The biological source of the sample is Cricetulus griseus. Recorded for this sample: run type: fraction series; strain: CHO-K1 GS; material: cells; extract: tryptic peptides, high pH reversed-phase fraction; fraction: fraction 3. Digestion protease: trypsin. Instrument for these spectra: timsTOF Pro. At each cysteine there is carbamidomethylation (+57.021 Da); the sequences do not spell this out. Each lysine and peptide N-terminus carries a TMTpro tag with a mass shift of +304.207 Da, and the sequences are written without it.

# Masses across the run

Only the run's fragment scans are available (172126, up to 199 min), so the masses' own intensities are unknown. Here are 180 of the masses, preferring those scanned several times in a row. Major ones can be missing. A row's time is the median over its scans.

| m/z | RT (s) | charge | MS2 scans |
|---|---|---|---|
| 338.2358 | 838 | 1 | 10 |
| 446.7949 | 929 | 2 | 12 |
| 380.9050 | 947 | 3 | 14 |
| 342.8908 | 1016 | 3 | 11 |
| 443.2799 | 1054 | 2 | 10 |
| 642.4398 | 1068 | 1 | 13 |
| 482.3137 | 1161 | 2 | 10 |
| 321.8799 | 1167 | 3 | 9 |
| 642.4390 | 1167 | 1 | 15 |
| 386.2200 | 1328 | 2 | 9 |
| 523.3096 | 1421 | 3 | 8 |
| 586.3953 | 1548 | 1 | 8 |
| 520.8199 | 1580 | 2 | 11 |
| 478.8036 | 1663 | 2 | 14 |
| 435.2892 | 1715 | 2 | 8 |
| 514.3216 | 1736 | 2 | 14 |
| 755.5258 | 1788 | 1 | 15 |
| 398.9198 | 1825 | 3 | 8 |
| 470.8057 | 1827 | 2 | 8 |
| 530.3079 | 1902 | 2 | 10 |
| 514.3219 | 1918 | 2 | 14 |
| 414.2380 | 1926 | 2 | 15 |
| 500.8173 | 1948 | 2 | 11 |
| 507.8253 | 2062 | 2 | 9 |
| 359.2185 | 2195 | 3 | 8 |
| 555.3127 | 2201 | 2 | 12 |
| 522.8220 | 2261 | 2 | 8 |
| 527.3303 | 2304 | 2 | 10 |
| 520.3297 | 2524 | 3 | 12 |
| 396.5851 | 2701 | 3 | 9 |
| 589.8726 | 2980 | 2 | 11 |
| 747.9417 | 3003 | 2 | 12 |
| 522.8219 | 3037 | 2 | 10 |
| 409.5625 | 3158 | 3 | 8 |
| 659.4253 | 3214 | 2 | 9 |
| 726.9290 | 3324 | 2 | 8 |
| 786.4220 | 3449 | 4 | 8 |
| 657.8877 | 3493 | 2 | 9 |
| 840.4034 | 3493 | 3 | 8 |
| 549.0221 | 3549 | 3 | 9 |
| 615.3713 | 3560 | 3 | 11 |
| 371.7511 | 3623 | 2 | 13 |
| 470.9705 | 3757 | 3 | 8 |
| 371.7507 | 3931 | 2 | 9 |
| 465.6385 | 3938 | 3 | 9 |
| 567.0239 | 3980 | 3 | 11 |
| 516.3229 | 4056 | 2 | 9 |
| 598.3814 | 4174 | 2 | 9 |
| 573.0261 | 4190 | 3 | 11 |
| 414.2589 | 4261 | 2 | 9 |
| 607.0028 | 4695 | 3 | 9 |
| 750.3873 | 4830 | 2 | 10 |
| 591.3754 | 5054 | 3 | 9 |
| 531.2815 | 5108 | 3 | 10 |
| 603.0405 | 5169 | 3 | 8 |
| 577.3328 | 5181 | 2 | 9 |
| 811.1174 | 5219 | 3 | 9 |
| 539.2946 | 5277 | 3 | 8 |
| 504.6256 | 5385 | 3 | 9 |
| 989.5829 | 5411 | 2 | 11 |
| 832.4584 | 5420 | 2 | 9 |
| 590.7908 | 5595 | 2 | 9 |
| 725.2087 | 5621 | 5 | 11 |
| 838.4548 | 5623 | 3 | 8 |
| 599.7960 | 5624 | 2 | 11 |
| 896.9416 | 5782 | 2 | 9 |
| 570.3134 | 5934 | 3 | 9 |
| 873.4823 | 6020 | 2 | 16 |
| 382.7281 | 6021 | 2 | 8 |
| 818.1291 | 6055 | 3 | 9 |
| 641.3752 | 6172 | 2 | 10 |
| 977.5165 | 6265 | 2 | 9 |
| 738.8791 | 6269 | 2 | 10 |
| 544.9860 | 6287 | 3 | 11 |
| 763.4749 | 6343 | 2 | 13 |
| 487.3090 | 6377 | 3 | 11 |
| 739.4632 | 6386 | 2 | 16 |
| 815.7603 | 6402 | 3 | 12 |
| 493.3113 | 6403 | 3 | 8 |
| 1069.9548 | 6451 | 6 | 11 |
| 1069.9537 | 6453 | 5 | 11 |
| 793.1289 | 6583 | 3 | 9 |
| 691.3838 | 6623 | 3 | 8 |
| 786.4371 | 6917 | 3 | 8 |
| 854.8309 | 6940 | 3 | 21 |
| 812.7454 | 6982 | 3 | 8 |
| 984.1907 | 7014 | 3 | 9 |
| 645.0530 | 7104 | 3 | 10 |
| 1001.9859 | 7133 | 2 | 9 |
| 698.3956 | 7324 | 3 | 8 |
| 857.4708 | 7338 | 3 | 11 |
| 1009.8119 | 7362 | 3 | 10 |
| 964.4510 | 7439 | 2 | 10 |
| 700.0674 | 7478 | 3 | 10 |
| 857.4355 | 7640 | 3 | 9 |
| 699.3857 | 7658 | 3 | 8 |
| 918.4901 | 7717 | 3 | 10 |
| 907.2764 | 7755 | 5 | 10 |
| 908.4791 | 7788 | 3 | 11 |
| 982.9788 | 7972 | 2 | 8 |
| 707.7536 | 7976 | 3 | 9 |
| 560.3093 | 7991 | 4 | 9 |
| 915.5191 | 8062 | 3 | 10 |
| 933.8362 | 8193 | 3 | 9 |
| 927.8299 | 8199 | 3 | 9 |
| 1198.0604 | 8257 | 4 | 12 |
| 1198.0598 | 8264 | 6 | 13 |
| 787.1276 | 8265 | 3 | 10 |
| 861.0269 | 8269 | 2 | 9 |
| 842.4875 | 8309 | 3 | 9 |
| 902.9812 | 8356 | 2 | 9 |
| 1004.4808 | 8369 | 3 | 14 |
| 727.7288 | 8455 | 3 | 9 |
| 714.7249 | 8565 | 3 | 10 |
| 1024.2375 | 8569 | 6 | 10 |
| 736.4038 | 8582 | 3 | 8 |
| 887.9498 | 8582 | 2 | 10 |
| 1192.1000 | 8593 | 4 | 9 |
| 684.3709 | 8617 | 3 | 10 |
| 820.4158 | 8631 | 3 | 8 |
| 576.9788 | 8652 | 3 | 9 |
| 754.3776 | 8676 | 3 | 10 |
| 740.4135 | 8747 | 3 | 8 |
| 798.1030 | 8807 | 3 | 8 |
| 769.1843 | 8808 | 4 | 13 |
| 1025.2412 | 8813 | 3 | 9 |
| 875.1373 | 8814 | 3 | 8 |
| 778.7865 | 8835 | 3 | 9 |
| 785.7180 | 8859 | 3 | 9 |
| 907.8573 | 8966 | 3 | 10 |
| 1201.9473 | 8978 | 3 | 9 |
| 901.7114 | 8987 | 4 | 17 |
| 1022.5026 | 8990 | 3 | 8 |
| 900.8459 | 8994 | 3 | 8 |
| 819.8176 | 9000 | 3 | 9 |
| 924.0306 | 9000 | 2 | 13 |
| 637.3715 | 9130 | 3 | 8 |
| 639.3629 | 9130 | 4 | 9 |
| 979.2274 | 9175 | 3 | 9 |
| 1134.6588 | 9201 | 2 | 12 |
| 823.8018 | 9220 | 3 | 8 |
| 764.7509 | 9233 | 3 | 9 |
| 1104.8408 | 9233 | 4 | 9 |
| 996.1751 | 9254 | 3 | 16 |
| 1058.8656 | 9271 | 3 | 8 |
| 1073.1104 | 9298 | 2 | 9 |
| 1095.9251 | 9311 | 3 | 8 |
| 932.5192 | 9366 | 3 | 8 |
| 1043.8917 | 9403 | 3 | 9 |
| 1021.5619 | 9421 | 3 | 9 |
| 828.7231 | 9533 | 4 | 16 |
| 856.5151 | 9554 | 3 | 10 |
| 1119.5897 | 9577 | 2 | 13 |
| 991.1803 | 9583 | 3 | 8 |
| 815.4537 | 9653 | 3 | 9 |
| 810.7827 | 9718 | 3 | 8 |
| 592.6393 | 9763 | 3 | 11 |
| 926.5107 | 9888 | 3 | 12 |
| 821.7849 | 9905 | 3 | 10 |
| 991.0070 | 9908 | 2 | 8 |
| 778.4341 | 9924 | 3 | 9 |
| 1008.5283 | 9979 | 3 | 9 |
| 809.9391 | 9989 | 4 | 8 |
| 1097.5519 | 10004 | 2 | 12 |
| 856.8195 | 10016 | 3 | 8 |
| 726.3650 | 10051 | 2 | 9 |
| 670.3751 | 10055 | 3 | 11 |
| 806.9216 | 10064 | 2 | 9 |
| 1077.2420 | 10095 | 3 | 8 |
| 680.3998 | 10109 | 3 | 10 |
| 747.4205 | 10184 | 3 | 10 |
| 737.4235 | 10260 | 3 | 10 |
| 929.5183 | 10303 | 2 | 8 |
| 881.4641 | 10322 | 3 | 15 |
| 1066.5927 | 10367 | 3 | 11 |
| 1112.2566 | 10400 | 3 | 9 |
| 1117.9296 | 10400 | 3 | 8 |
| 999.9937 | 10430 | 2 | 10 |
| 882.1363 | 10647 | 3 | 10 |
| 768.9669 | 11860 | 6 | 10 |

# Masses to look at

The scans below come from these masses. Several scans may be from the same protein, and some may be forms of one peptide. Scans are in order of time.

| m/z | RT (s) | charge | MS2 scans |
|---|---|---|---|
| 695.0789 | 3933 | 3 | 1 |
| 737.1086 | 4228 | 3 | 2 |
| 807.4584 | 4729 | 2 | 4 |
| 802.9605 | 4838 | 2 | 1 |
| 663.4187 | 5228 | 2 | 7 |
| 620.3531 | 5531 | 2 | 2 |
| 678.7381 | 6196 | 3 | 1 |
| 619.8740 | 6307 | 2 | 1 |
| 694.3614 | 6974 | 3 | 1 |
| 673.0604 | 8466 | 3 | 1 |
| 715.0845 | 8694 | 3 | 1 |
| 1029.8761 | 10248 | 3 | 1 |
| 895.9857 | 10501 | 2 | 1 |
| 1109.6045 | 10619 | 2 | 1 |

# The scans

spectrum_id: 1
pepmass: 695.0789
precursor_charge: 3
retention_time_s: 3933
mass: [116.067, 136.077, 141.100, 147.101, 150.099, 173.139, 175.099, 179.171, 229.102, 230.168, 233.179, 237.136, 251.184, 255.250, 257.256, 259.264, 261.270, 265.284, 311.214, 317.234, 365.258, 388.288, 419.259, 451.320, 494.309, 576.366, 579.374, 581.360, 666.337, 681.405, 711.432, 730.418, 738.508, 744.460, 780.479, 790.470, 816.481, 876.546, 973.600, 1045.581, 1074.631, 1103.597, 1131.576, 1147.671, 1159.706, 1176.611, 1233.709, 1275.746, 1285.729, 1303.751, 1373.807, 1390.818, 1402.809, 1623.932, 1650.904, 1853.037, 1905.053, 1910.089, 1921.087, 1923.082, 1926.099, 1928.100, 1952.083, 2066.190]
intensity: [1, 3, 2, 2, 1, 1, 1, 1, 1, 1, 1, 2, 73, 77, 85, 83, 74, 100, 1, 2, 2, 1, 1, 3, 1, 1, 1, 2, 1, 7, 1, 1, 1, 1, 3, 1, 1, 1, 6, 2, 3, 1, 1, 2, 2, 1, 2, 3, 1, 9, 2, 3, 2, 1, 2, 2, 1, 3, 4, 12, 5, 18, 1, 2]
Annotated peaks:
451.320  y1 +K
681.405  y3 +TE
780.479  y4 +V
494.309  b3 2+ +KYS
1074.631  b4 +S
1303.751  b6 +TQ
1402.809  b7 +V
1285.729  b6-H2O
1275.746  a6
136.077  immonium Y
Possible peptides:
- KYSSTQVTEK - 0.90
From: B-cell receptor-associated protein (Bcap29, A0A9J7GY77)

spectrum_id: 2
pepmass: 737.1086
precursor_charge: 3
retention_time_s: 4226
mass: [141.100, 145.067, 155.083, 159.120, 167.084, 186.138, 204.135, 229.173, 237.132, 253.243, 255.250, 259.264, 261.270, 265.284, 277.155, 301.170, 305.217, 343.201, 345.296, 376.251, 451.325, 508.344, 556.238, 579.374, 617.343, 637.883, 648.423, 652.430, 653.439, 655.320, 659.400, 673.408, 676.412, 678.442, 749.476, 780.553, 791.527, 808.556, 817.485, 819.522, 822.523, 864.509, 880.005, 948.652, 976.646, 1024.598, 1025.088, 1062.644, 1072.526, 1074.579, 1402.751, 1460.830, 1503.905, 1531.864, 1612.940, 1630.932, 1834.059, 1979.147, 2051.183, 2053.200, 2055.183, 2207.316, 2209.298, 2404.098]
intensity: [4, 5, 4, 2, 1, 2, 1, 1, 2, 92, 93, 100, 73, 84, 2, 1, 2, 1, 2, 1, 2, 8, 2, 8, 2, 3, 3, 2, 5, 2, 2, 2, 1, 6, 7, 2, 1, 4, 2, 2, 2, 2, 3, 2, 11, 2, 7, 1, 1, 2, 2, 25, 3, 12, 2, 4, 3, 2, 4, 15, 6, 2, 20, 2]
Annotated peaks:
451.325  y1 +K
508.344  y2 +G
579.374  y3 +A
678.442  y4 +V
749.476  y5 +A
864.509  y6 +D
617.343  y11 2+
1834.059  y14 +KPA
376.251  b1 +A
808.556  b2 +K
976.646  b4 +PA
637.883  b8 2+
673.408  b9 2+ +A
1460.830  b10 +D
1531.864  b11 +A
1630.932  b12 +V
880.005  b14 2+ +AG
791.527  b2-NH3
1612.940  b12-H2O
780.553  a2
948.652  a4
2209.298  p
Possible peptides:
- AKPAPGSGADAVAGK - 0.99
From: U3 small nucleolar RNA-interacting protein 2 (Rrp9, G3H897)

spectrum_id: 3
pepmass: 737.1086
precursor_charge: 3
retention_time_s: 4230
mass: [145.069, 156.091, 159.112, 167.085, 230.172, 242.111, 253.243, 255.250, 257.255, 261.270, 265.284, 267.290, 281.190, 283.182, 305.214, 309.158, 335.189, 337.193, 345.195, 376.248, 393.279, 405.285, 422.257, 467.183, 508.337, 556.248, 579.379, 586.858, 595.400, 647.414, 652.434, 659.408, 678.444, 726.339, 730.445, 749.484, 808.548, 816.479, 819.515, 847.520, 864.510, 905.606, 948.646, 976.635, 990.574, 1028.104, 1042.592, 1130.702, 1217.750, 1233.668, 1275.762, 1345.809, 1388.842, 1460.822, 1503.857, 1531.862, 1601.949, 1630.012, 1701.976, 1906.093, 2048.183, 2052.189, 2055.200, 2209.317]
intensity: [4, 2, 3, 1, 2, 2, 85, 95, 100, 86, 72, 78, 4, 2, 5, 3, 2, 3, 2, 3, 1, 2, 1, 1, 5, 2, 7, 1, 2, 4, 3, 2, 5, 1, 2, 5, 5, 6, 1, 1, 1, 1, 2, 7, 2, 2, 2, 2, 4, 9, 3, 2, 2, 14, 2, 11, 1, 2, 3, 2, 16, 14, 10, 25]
Same precursor as scan 2 and at about the same time. Shared peaks include that scan's b4, b10, b11, y2, y3, y4, y5 and y6.
Annotated peaks:
508.337  y2 +GK
579.379  y3 +A
678.444  y4 +V
749.484  y5 +A
864.510  y6 +D
1233.668  y11
376.248  b1 +A
808.548  b2 +K
905.606  b3 +P
976.635  b4 +A
1130.702  b6 +PG
1217.750  b7 +S
1345.809  b9 +GA
1460.822  b10 +D
1531.862  b11 +A
1701.976  b13 +VA
948.646  a4
305.214  tag ion
Possible peptides:
- AKPAPGSGADAVAGK - 0.90
From: U3 small nucleolar RNA-interacting protein 2 (Rrp9, G3H897)

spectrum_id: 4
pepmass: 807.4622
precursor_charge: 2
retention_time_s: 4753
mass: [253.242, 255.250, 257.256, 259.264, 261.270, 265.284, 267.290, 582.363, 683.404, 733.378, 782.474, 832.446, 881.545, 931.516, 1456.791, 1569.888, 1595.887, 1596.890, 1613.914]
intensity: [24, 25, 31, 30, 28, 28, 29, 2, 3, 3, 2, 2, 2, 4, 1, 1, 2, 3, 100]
Annotated peaks:
582.363  y2 +MK
683.404  y3 +T
782.474  y4 +V
881.545  y5 +V
733.378  b4
832.446  b5 +V
931.516  b6 +V
1613.914  p
Possible peptides:
- AQNDVVTMK - 0.90
From: B-cell receptor-associated protein (Bcap29, A0A9J7GY77)

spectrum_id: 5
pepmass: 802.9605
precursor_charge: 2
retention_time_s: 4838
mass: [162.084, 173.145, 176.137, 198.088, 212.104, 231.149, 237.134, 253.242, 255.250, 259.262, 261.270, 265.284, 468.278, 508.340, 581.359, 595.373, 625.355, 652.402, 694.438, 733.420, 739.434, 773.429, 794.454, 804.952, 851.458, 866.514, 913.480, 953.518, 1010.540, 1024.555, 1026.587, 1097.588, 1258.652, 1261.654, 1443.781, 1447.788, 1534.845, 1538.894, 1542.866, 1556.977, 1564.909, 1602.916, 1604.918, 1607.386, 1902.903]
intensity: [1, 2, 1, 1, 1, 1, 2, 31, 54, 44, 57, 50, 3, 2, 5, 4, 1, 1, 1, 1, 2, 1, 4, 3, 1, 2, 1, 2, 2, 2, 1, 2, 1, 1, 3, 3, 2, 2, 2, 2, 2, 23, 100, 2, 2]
Annotated peaks:
866.514  y5
953.518  y6 +S
1024.555  y7 +A
468.278  b1 +Y
581.359  b2 +L
652.402  b3 +A
739.434  b4 +S
794.454  p-NH3 2+
1604.918  p
Possible peptides:
- YLASGDRSK - 0.90
From: U3 small nucleolar RNA-interacting protein 2 (Rrp9, G3H897)

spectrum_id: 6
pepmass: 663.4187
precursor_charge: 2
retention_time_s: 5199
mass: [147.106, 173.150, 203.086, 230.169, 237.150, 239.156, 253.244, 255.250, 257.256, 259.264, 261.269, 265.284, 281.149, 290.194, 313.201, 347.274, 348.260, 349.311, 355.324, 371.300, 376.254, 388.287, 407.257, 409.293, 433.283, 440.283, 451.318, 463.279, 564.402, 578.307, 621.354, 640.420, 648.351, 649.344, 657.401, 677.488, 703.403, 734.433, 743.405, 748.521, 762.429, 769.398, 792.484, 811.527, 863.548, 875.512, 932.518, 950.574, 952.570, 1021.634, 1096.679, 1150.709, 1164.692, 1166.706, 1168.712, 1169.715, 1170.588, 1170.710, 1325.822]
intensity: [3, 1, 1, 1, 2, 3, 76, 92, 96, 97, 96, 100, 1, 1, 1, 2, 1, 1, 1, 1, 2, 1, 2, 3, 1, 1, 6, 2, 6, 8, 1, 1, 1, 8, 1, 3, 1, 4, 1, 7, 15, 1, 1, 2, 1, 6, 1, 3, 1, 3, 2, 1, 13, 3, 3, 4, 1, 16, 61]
Annotated peaks:
451.318  y1 +K
564.402  y2 +L
677.488  y3 +L
748.521  y4 +A
863.548  y5 +D
950.574  y6 +S
376.254  b1 +A
463.279  b2 +S
578.307  b3 +D
649.344  b4 +A
762.429  b5 +L
875.512  b6 +L
621.354  a4
734.433  a5
1325.822  p
Possible peptides:
- ASDALLK - 0.90
From: B-cell receptor-associated protein (Bcap29, A0A9J7GY77)

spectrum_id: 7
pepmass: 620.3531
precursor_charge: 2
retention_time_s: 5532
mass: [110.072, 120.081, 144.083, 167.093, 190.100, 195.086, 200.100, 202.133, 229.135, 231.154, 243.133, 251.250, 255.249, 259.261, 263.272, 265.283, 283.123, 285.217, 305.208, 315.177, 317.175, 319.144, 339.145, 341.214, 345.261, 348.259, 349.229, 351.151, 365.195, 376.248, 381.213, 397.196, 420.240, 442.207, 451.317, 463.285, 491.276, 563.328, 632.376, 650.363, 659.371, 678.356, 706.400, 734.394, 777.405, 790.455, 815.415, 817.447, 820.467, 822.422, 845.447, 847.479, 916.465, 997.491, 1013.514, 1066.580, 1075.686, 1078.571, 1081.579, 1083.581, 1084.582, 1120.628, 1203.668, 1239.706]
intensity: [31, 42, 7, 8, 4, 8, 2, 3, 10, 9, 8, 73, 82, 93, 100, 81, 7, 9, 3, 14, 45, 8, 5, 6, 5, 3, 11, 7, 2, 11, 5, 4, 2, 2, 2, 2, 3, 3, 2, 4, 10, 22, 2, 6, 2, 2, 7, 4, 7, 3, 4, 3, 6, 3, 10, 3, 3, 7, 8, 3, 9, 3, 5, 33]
Annotated peaks:
563.328  y5
650.363  y6 +S
820.467  y8 +AV
420.240  b1 +D
491.276  b2 +A
734.394  b5 +VSG
847.479  b6 +L
317.175  y6-NH3 2+
659.371  b4-H2O
463.285  a2
706.400  a5
120.081  immonium F
Possible peptides:
- DAVSGLAFR - 0.90
From: U3 small nucleolar RNA-interacting protein 2 (Rrp9, G3H897)
Likely co-fragmented peptide: APEGWPTHGAVEFR, charge 3, m/z 619.99; its peaks: y6 678.356, y7 815.415, b5 845.447, y8 916.465, y9 1013.514

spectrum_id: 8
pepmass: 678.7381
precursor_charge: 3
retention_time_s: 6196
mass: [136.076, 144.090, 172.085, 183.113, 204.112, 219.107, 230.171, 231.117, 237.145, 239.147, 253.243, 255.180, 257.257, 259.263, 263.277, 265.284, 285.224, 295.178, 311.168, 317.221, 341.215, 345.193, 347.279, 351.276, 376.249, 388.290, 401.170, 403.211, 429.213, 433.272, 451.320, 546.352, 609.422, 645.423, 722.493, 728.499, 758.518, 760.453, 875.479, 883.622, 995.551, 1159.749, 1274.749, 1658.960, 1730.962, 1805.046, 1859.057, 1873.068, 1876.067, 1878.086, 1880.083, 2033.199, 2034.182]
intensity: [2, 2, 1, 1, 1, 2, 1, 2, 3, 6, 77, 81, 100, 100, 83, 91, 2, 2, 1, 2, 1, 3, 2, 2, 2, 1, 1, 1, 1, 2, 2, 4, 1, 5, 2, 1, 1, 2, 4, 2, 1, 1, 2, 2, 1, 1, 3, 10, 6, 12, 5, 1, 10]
Annotated peaks:
451.320  y1 +K
883.622  y2 +K
1274.749  y5 +DFE
1658.960  y9
376.249  b1 +A
433.272  b2 +G
546.352  b3 +L
645.423  b4 +V
760.453  b5 +D
875.479  b6 +D
Possible peptides:
- AGLVDDFEKK - 0.90
From: ATP synthase peripheral stalk subunit d, mitochondrial (Atp5pd, G3GTF9)

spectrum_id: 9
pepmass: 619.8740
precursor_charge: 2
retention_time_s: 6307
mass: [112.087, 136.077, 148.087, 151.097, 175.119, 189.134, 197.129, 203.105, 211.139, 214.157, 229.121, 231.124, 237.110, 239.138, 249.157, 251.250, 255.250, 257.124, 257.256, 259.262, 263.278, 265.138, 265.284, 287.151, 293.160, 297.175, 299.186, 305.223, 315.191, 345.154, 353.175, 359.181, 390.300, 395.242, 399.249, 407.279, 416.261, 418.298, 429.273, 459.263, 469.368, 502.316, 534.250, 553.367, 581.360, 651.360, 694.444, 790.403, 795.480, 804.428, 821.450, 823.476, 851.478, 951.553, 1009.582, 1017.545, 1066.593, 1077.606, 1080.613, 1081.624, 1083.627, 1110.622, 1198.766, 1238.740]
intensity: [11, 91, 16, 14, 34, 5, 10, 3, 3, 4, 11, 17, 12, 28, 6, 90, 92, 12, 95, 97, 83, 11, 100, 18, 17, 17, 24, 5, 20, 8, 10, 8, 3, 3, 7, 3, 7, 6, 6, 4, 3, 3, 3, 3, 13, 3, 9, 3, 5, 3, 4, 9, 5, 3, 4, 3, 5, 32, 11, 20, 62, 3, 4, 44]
Annotated peaks:
175.119  y1 +R
416.261  y3 +QL
821.450  y6 +YLE
418.298  b1 +L
581.360  b2 +Y
694.444  b3 +L
951.553  b5 +EQ
804.428  y6-NH3
390.300  a1
553.367  a2
1238.740  p
112.087  immonium R-NH3
136.077  immonium Y
Possible peptides:
- LYLEQLR - 0.90
From: U3 small nucleolar RNA-interacting protein 2 (Rrp9, G3H897)

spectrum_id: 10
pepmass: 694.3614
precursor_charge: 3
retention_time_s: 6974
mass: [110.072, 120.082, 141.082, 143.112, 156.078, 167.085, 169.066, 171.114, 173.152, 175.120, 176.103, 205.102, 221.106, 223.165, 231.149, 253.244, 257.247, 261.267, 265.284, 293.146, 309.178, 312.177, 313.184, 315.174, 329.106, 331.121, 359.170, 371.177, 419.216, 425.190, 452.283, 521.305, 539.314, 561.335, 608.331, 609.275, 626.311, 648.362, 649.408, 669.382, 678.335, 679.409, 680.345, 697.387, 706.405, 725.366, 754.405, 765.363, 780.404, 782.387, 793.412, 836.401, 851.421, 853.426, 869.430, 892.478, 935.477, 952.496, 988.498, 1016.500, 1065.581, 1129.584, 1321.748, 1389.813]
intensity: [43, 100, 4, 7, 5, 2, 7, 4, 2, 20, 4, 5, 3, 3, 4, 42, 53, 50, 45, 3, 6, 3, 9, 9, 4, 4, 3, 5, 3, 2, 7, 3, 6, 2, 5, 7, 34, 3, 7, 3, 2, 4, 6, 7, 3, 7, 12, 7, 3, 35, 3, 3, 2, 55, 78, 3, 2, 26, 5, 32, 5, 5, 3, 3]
Annotated peaks:
175.120  y1 +R
312.177  y2 +H
725.366  y6
782.387  y7 +G
853.426  y8 +A
952.496  y9 +V
1065.581  y10 +L
452.283  b1 +F
539.314  b2 +S
697.387  b4 +SA
754.405  b5 +G
869.430  b6 +D
1016.500  b7 +F
1129.584  b8 +L
609.275  y5-NH3
765.363  y7-NH3
836.401  y8-NH3
935.477  y9-NH3
521.305  b2-H2O
608.331  b3-H2O
851.421  b6-H2O
171.114  internal-VA
110.072  immonium H
120.082  immonium F
Possible peptides:
- FSSAGDFLVAGVGQEHR - 0.99
From: U3 small nucleolar RNA-interacting protein 2 (Rrp9, G3H897)

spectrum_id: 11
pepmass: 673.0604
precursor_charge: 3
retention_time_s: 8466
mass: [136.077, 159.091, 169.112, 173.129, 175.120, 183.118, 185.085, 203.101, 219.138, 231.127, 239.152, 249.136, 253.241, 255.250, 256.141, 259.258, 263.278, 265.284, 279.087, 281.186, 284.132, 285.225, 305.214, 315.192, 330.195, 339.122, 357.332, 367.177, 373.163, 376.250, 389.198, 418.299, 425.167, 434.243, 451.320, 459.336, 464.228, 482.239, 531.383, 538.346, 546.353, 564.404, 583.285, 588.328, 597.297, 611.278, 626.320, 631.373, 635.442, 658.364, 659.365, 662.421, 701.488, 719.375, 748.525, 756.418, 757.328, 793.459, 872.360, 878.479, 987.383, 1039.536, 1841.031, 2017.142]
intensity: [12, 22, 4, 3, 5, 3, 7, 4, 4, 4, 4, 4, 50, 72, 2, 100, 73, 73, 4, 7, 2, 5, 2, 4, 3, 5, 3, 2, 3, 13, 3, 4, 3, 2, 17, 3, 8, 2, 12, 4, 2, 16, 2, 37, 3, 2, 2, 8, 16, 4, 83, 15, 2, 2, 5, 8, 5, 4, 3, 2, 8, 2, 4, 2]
Annotated peaks:
451.320  y1 +K
564.404  y2 +I
635.442  y3 +A
748.525  y4 +L
631.373  y8 2+
376.250  b1 +A
588.328  b3 +PD
659.365  b4 +A
756.418  b5 +P
1039.536  b7 +PW
2017.142  p
482.239  internal-PPWT
611.278  internal-PPWTE
159.091  immonium W
305.214  tag ion
Possible peptides:
- APDAPPWTELAIK - 0.99
From: Serine/threonine-protein kinase DCLK2 (I79_011199, G3HKH3)

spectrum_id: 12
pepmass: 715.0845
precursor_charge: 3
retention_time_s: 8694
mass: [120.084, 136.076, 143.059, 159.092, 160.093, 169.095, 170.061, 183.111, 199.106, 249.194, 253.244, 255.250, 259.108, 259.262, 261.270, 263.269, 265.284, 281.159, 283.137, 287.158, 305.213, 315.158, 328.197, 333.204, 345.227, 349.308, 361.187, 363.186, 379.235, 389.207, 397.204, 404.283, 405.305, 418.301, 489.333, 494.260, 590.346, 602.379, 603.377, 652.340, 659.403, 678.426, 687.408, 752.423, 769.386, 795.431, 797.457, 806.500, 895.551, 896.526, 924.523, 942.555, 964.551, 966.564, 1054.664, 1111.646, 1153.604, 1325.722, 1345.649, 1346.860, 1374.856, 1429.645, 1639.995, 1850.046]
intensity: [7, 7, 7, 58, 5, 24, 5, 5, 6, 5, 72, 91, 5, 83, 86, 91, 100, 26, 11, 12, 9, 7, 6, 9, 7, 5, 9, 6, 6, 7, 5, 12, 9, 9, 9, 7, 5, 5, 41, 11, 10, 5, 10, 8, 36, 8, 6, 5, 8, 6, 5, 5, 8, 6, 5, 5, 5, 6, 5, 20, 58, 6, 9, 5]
Annotated peaks:
769.386  y7
418.301  b1 +L
489.333  b2 +A
603.377  b3 +N
942.555  b6 +LPE
1374.856  b7 +K
1639.995  b10 +PPA
1346.860  a7
159.092  immonium W
305.213  tag ion
Possible peptides:
- LANLPEKPPAIDWA - 0.65
- something else - 0.35
From: ATP synthase peripheral stalk subunit d, mitochondrial (Atp5pd, G3GTF9), if the peptide is right

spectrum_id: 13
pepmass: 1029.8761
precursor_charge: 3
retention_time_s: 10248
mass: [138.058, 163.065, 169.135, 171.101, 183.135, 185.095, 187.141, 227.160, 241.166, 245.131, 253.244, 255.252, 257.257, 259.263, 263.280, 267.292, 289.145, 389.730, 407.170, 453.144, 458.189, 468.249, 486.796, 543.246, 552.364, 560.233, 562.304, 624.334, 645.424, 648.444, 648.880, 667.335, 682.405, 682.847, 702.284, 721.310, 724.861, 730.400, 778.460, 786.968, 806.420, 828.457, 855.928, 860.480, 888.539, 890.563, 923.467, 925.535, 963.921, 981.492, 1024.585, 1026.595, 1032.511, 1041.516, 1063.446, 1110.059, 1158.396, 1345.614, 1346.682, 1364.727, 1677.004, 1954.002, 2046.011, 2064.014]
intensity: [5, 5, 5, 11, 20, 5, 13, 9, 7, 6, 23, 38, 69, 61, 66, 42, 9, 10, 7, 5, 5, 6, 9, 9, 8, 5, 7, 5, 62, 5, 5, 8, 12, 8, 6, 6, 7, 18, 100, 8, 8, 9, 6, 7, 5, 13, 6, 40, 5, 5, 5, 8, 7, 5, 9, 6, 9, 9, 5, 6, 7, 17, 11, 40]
Annotated peaks:
552.364  y2 +TK
778.460  y4 +PE
389.730  y4 2+
925.535  y5 +F
1024.585  y6 +V
645.424  b3 +NII
1364.727  b9
2064.014  b15
1346.682  b9-H2O
2046.011  b15-H2O
458.189  internal-DDLN
Possible peptides:
- NIIPFDQMTIDDLNEVFPETK - 0.90
From: ATP synthase peripheral stalk subunit d, mitochondrial (Atp5pd, G3GTF9)

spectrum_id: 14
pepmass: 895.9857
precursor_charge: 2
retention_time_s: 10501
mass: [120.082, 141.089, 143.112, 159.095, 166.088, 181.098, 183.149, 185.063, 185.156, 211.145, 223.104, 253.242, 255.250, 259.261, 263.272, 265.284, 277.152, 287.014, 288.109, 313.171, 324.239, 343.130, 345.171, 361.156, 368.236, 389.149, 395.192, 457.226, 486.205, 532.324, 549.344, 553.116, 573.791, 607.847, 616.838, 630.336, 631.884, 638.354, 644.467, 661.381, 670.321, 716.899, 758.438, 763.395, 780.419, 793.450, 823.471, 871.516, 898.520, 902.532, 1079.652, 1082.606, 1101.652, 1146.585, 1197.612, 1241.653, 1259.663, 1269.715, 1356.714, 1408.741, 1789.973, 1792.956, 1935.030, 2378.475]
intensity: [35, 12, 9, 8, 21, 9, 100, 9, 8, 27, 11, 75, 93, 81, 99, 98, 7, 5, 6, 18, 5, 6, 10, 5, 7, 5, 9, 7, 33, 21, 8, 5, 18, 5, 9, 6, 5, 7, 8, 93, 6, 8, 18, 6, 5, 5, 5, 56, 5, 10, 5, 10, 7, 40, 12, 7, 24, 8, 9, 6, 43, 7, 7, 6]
Annotated peaks:
166.088  y1 +F
223.104  y2 +G
661.381  b3 +QLD
758.438  b4 +P
871.516  b5 +L
1146.585  b7 +CD
1259.663  b8 +I
1356.714  b9 +P
1241.653  b8-H2O
389.149  internal-LCD
486.205  internal-DPLC
120.082  immonium F
Possible peptides:
- QLDPLCDIPLVGF - 0.99
From: U3 small nucleolar RNA-interacting protein 2 (Rrp9, G3H897)

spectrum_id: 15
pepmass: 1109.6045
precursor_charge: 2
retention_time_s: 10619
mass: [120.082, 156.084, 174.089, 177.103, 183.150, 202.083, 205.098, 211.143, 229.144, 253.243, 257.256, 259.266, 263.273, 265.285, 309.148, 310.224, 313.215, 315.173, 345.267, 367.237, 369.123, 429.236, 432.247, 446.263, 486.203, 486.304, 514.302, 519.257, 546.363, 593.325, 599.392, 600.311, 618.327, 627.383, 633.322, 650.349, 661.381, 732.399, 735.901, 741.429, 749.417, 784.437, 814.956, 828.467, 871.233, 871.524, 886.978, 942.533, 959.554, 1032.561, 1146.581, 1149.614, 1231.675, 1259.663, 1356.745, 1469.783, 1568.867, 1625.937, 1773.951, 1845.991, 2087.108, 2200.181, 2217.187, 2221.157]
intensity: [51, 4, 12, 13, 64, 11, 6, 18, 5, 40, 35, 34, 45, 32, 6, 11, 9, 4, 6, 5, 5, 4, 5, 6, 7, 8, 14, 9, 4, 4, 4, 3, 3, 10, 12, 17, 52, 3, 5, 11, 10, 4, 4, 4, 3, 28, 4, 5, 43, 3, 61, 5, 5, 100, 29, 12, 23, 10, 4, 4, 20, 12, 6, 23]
Relative to scan 14, the neutral mass is about 427.24 Da heavier. Recurring here: scan 14's b3, b5, b7 and b8. Shifted by that mass: that scan's y1 to 593.325 (y5 here), y2 to 650.349 (y6 here).
Annotated peaks:
446.263  y4
593.325  y5 +F
650.349  y6 +G
749.417  y7 +V
959.554  y9 +PL
546.363  b2 +QL
661.381  b3 +D
871.524  b5 +PL
1146.581  b7 +CD
1259.663  b8 +I
1469.783  b10 +PL
1568.867  b11 +V
2087.108  b16
429.236  y4-NH3
633.322  y6-NH3
732.399  y7-NH3
942.533  y9-NH3
177.103  internal-GF-CO
183.150  internal-PL-CO
202.083  internal-NS
205.098  internal-GF
211.143  internal-PL
486.203  internal-DPLC
514.302  internal-PLVGF
627.383  internal-PLVGFI
120.082  immonium F
Possible peptides:
- QLDPLCDIPLVGFINSL - 0.99
From: U3 small nucleolar RNA-interacting protein 2 (Rrp9, G3H897)

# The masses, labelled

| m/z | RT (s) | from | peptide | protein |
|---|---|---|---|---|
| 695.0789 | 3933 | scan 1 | KYSSTQVTEK | Bcap29 |
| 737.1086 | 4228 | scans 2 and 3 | AKPAPGSGADAVAGK | Rrp9 |
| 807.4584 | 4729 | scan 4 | AQNDVVTMK | Bcap29 |
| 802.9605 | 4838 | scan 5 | YLASGDRSK | Rrp9 |
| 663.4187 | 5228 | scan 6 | ASDALLK | Bcap29 |
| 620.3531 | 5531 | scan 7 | DAVSGLAFR | Rrp9 |
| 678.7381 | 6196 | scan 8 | AGLVDDFEKK | Atp5pd |
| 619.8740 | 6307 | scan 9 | LYLEQLR | Rrp9 |
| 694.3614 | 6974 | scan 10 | FSSAGDFLVAGVGQEHR | Rrp9 |
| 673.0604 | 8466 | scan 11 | APDAPPWTELAIK | Serine/threonine-protein kinase DCLK2 (G3HKH3) |
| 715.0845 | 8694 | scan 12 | LANLPEKPPAIDWA (uncertain) | Atp5pd, if the peptide is right |
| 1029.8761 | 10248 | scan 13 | NIIPFDQMTIDDLNEVFPETK | Atp5pd |
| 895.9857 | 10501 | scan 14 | QLDPLCDIPLVGF | Rrp9 |
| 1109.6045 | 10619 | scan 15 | QLDPLCDIPLVGFINSL | Rrp9 |

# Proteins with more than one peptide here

- Scans 1, 4 and 6: 3 peptides of B-cell receptor-associated protein (Bcap29, A0A9J7GY77). These scans cover residues 72-81 and 194-209 of its 252 residues.
- Scans 2, 3, 5, 7, 9, 10, 14 and 15: 7 peptides of U3 small nucleolar RNA-interacting protein 2 (Rrp9, G3H897). These scans cover residues 11-25, 85-91, 213-221, 242-250, 411-427 and 429-445 of its 475 residues.
- Scans 8 and 13: 2 peptides of ATP synthase peripheral stalk subunit d, mitochondrial (Atp5pd, G3GTF9). These scans cover residues 64-73 and 124-144 of its 161 residues. Scan 12 may belong here too.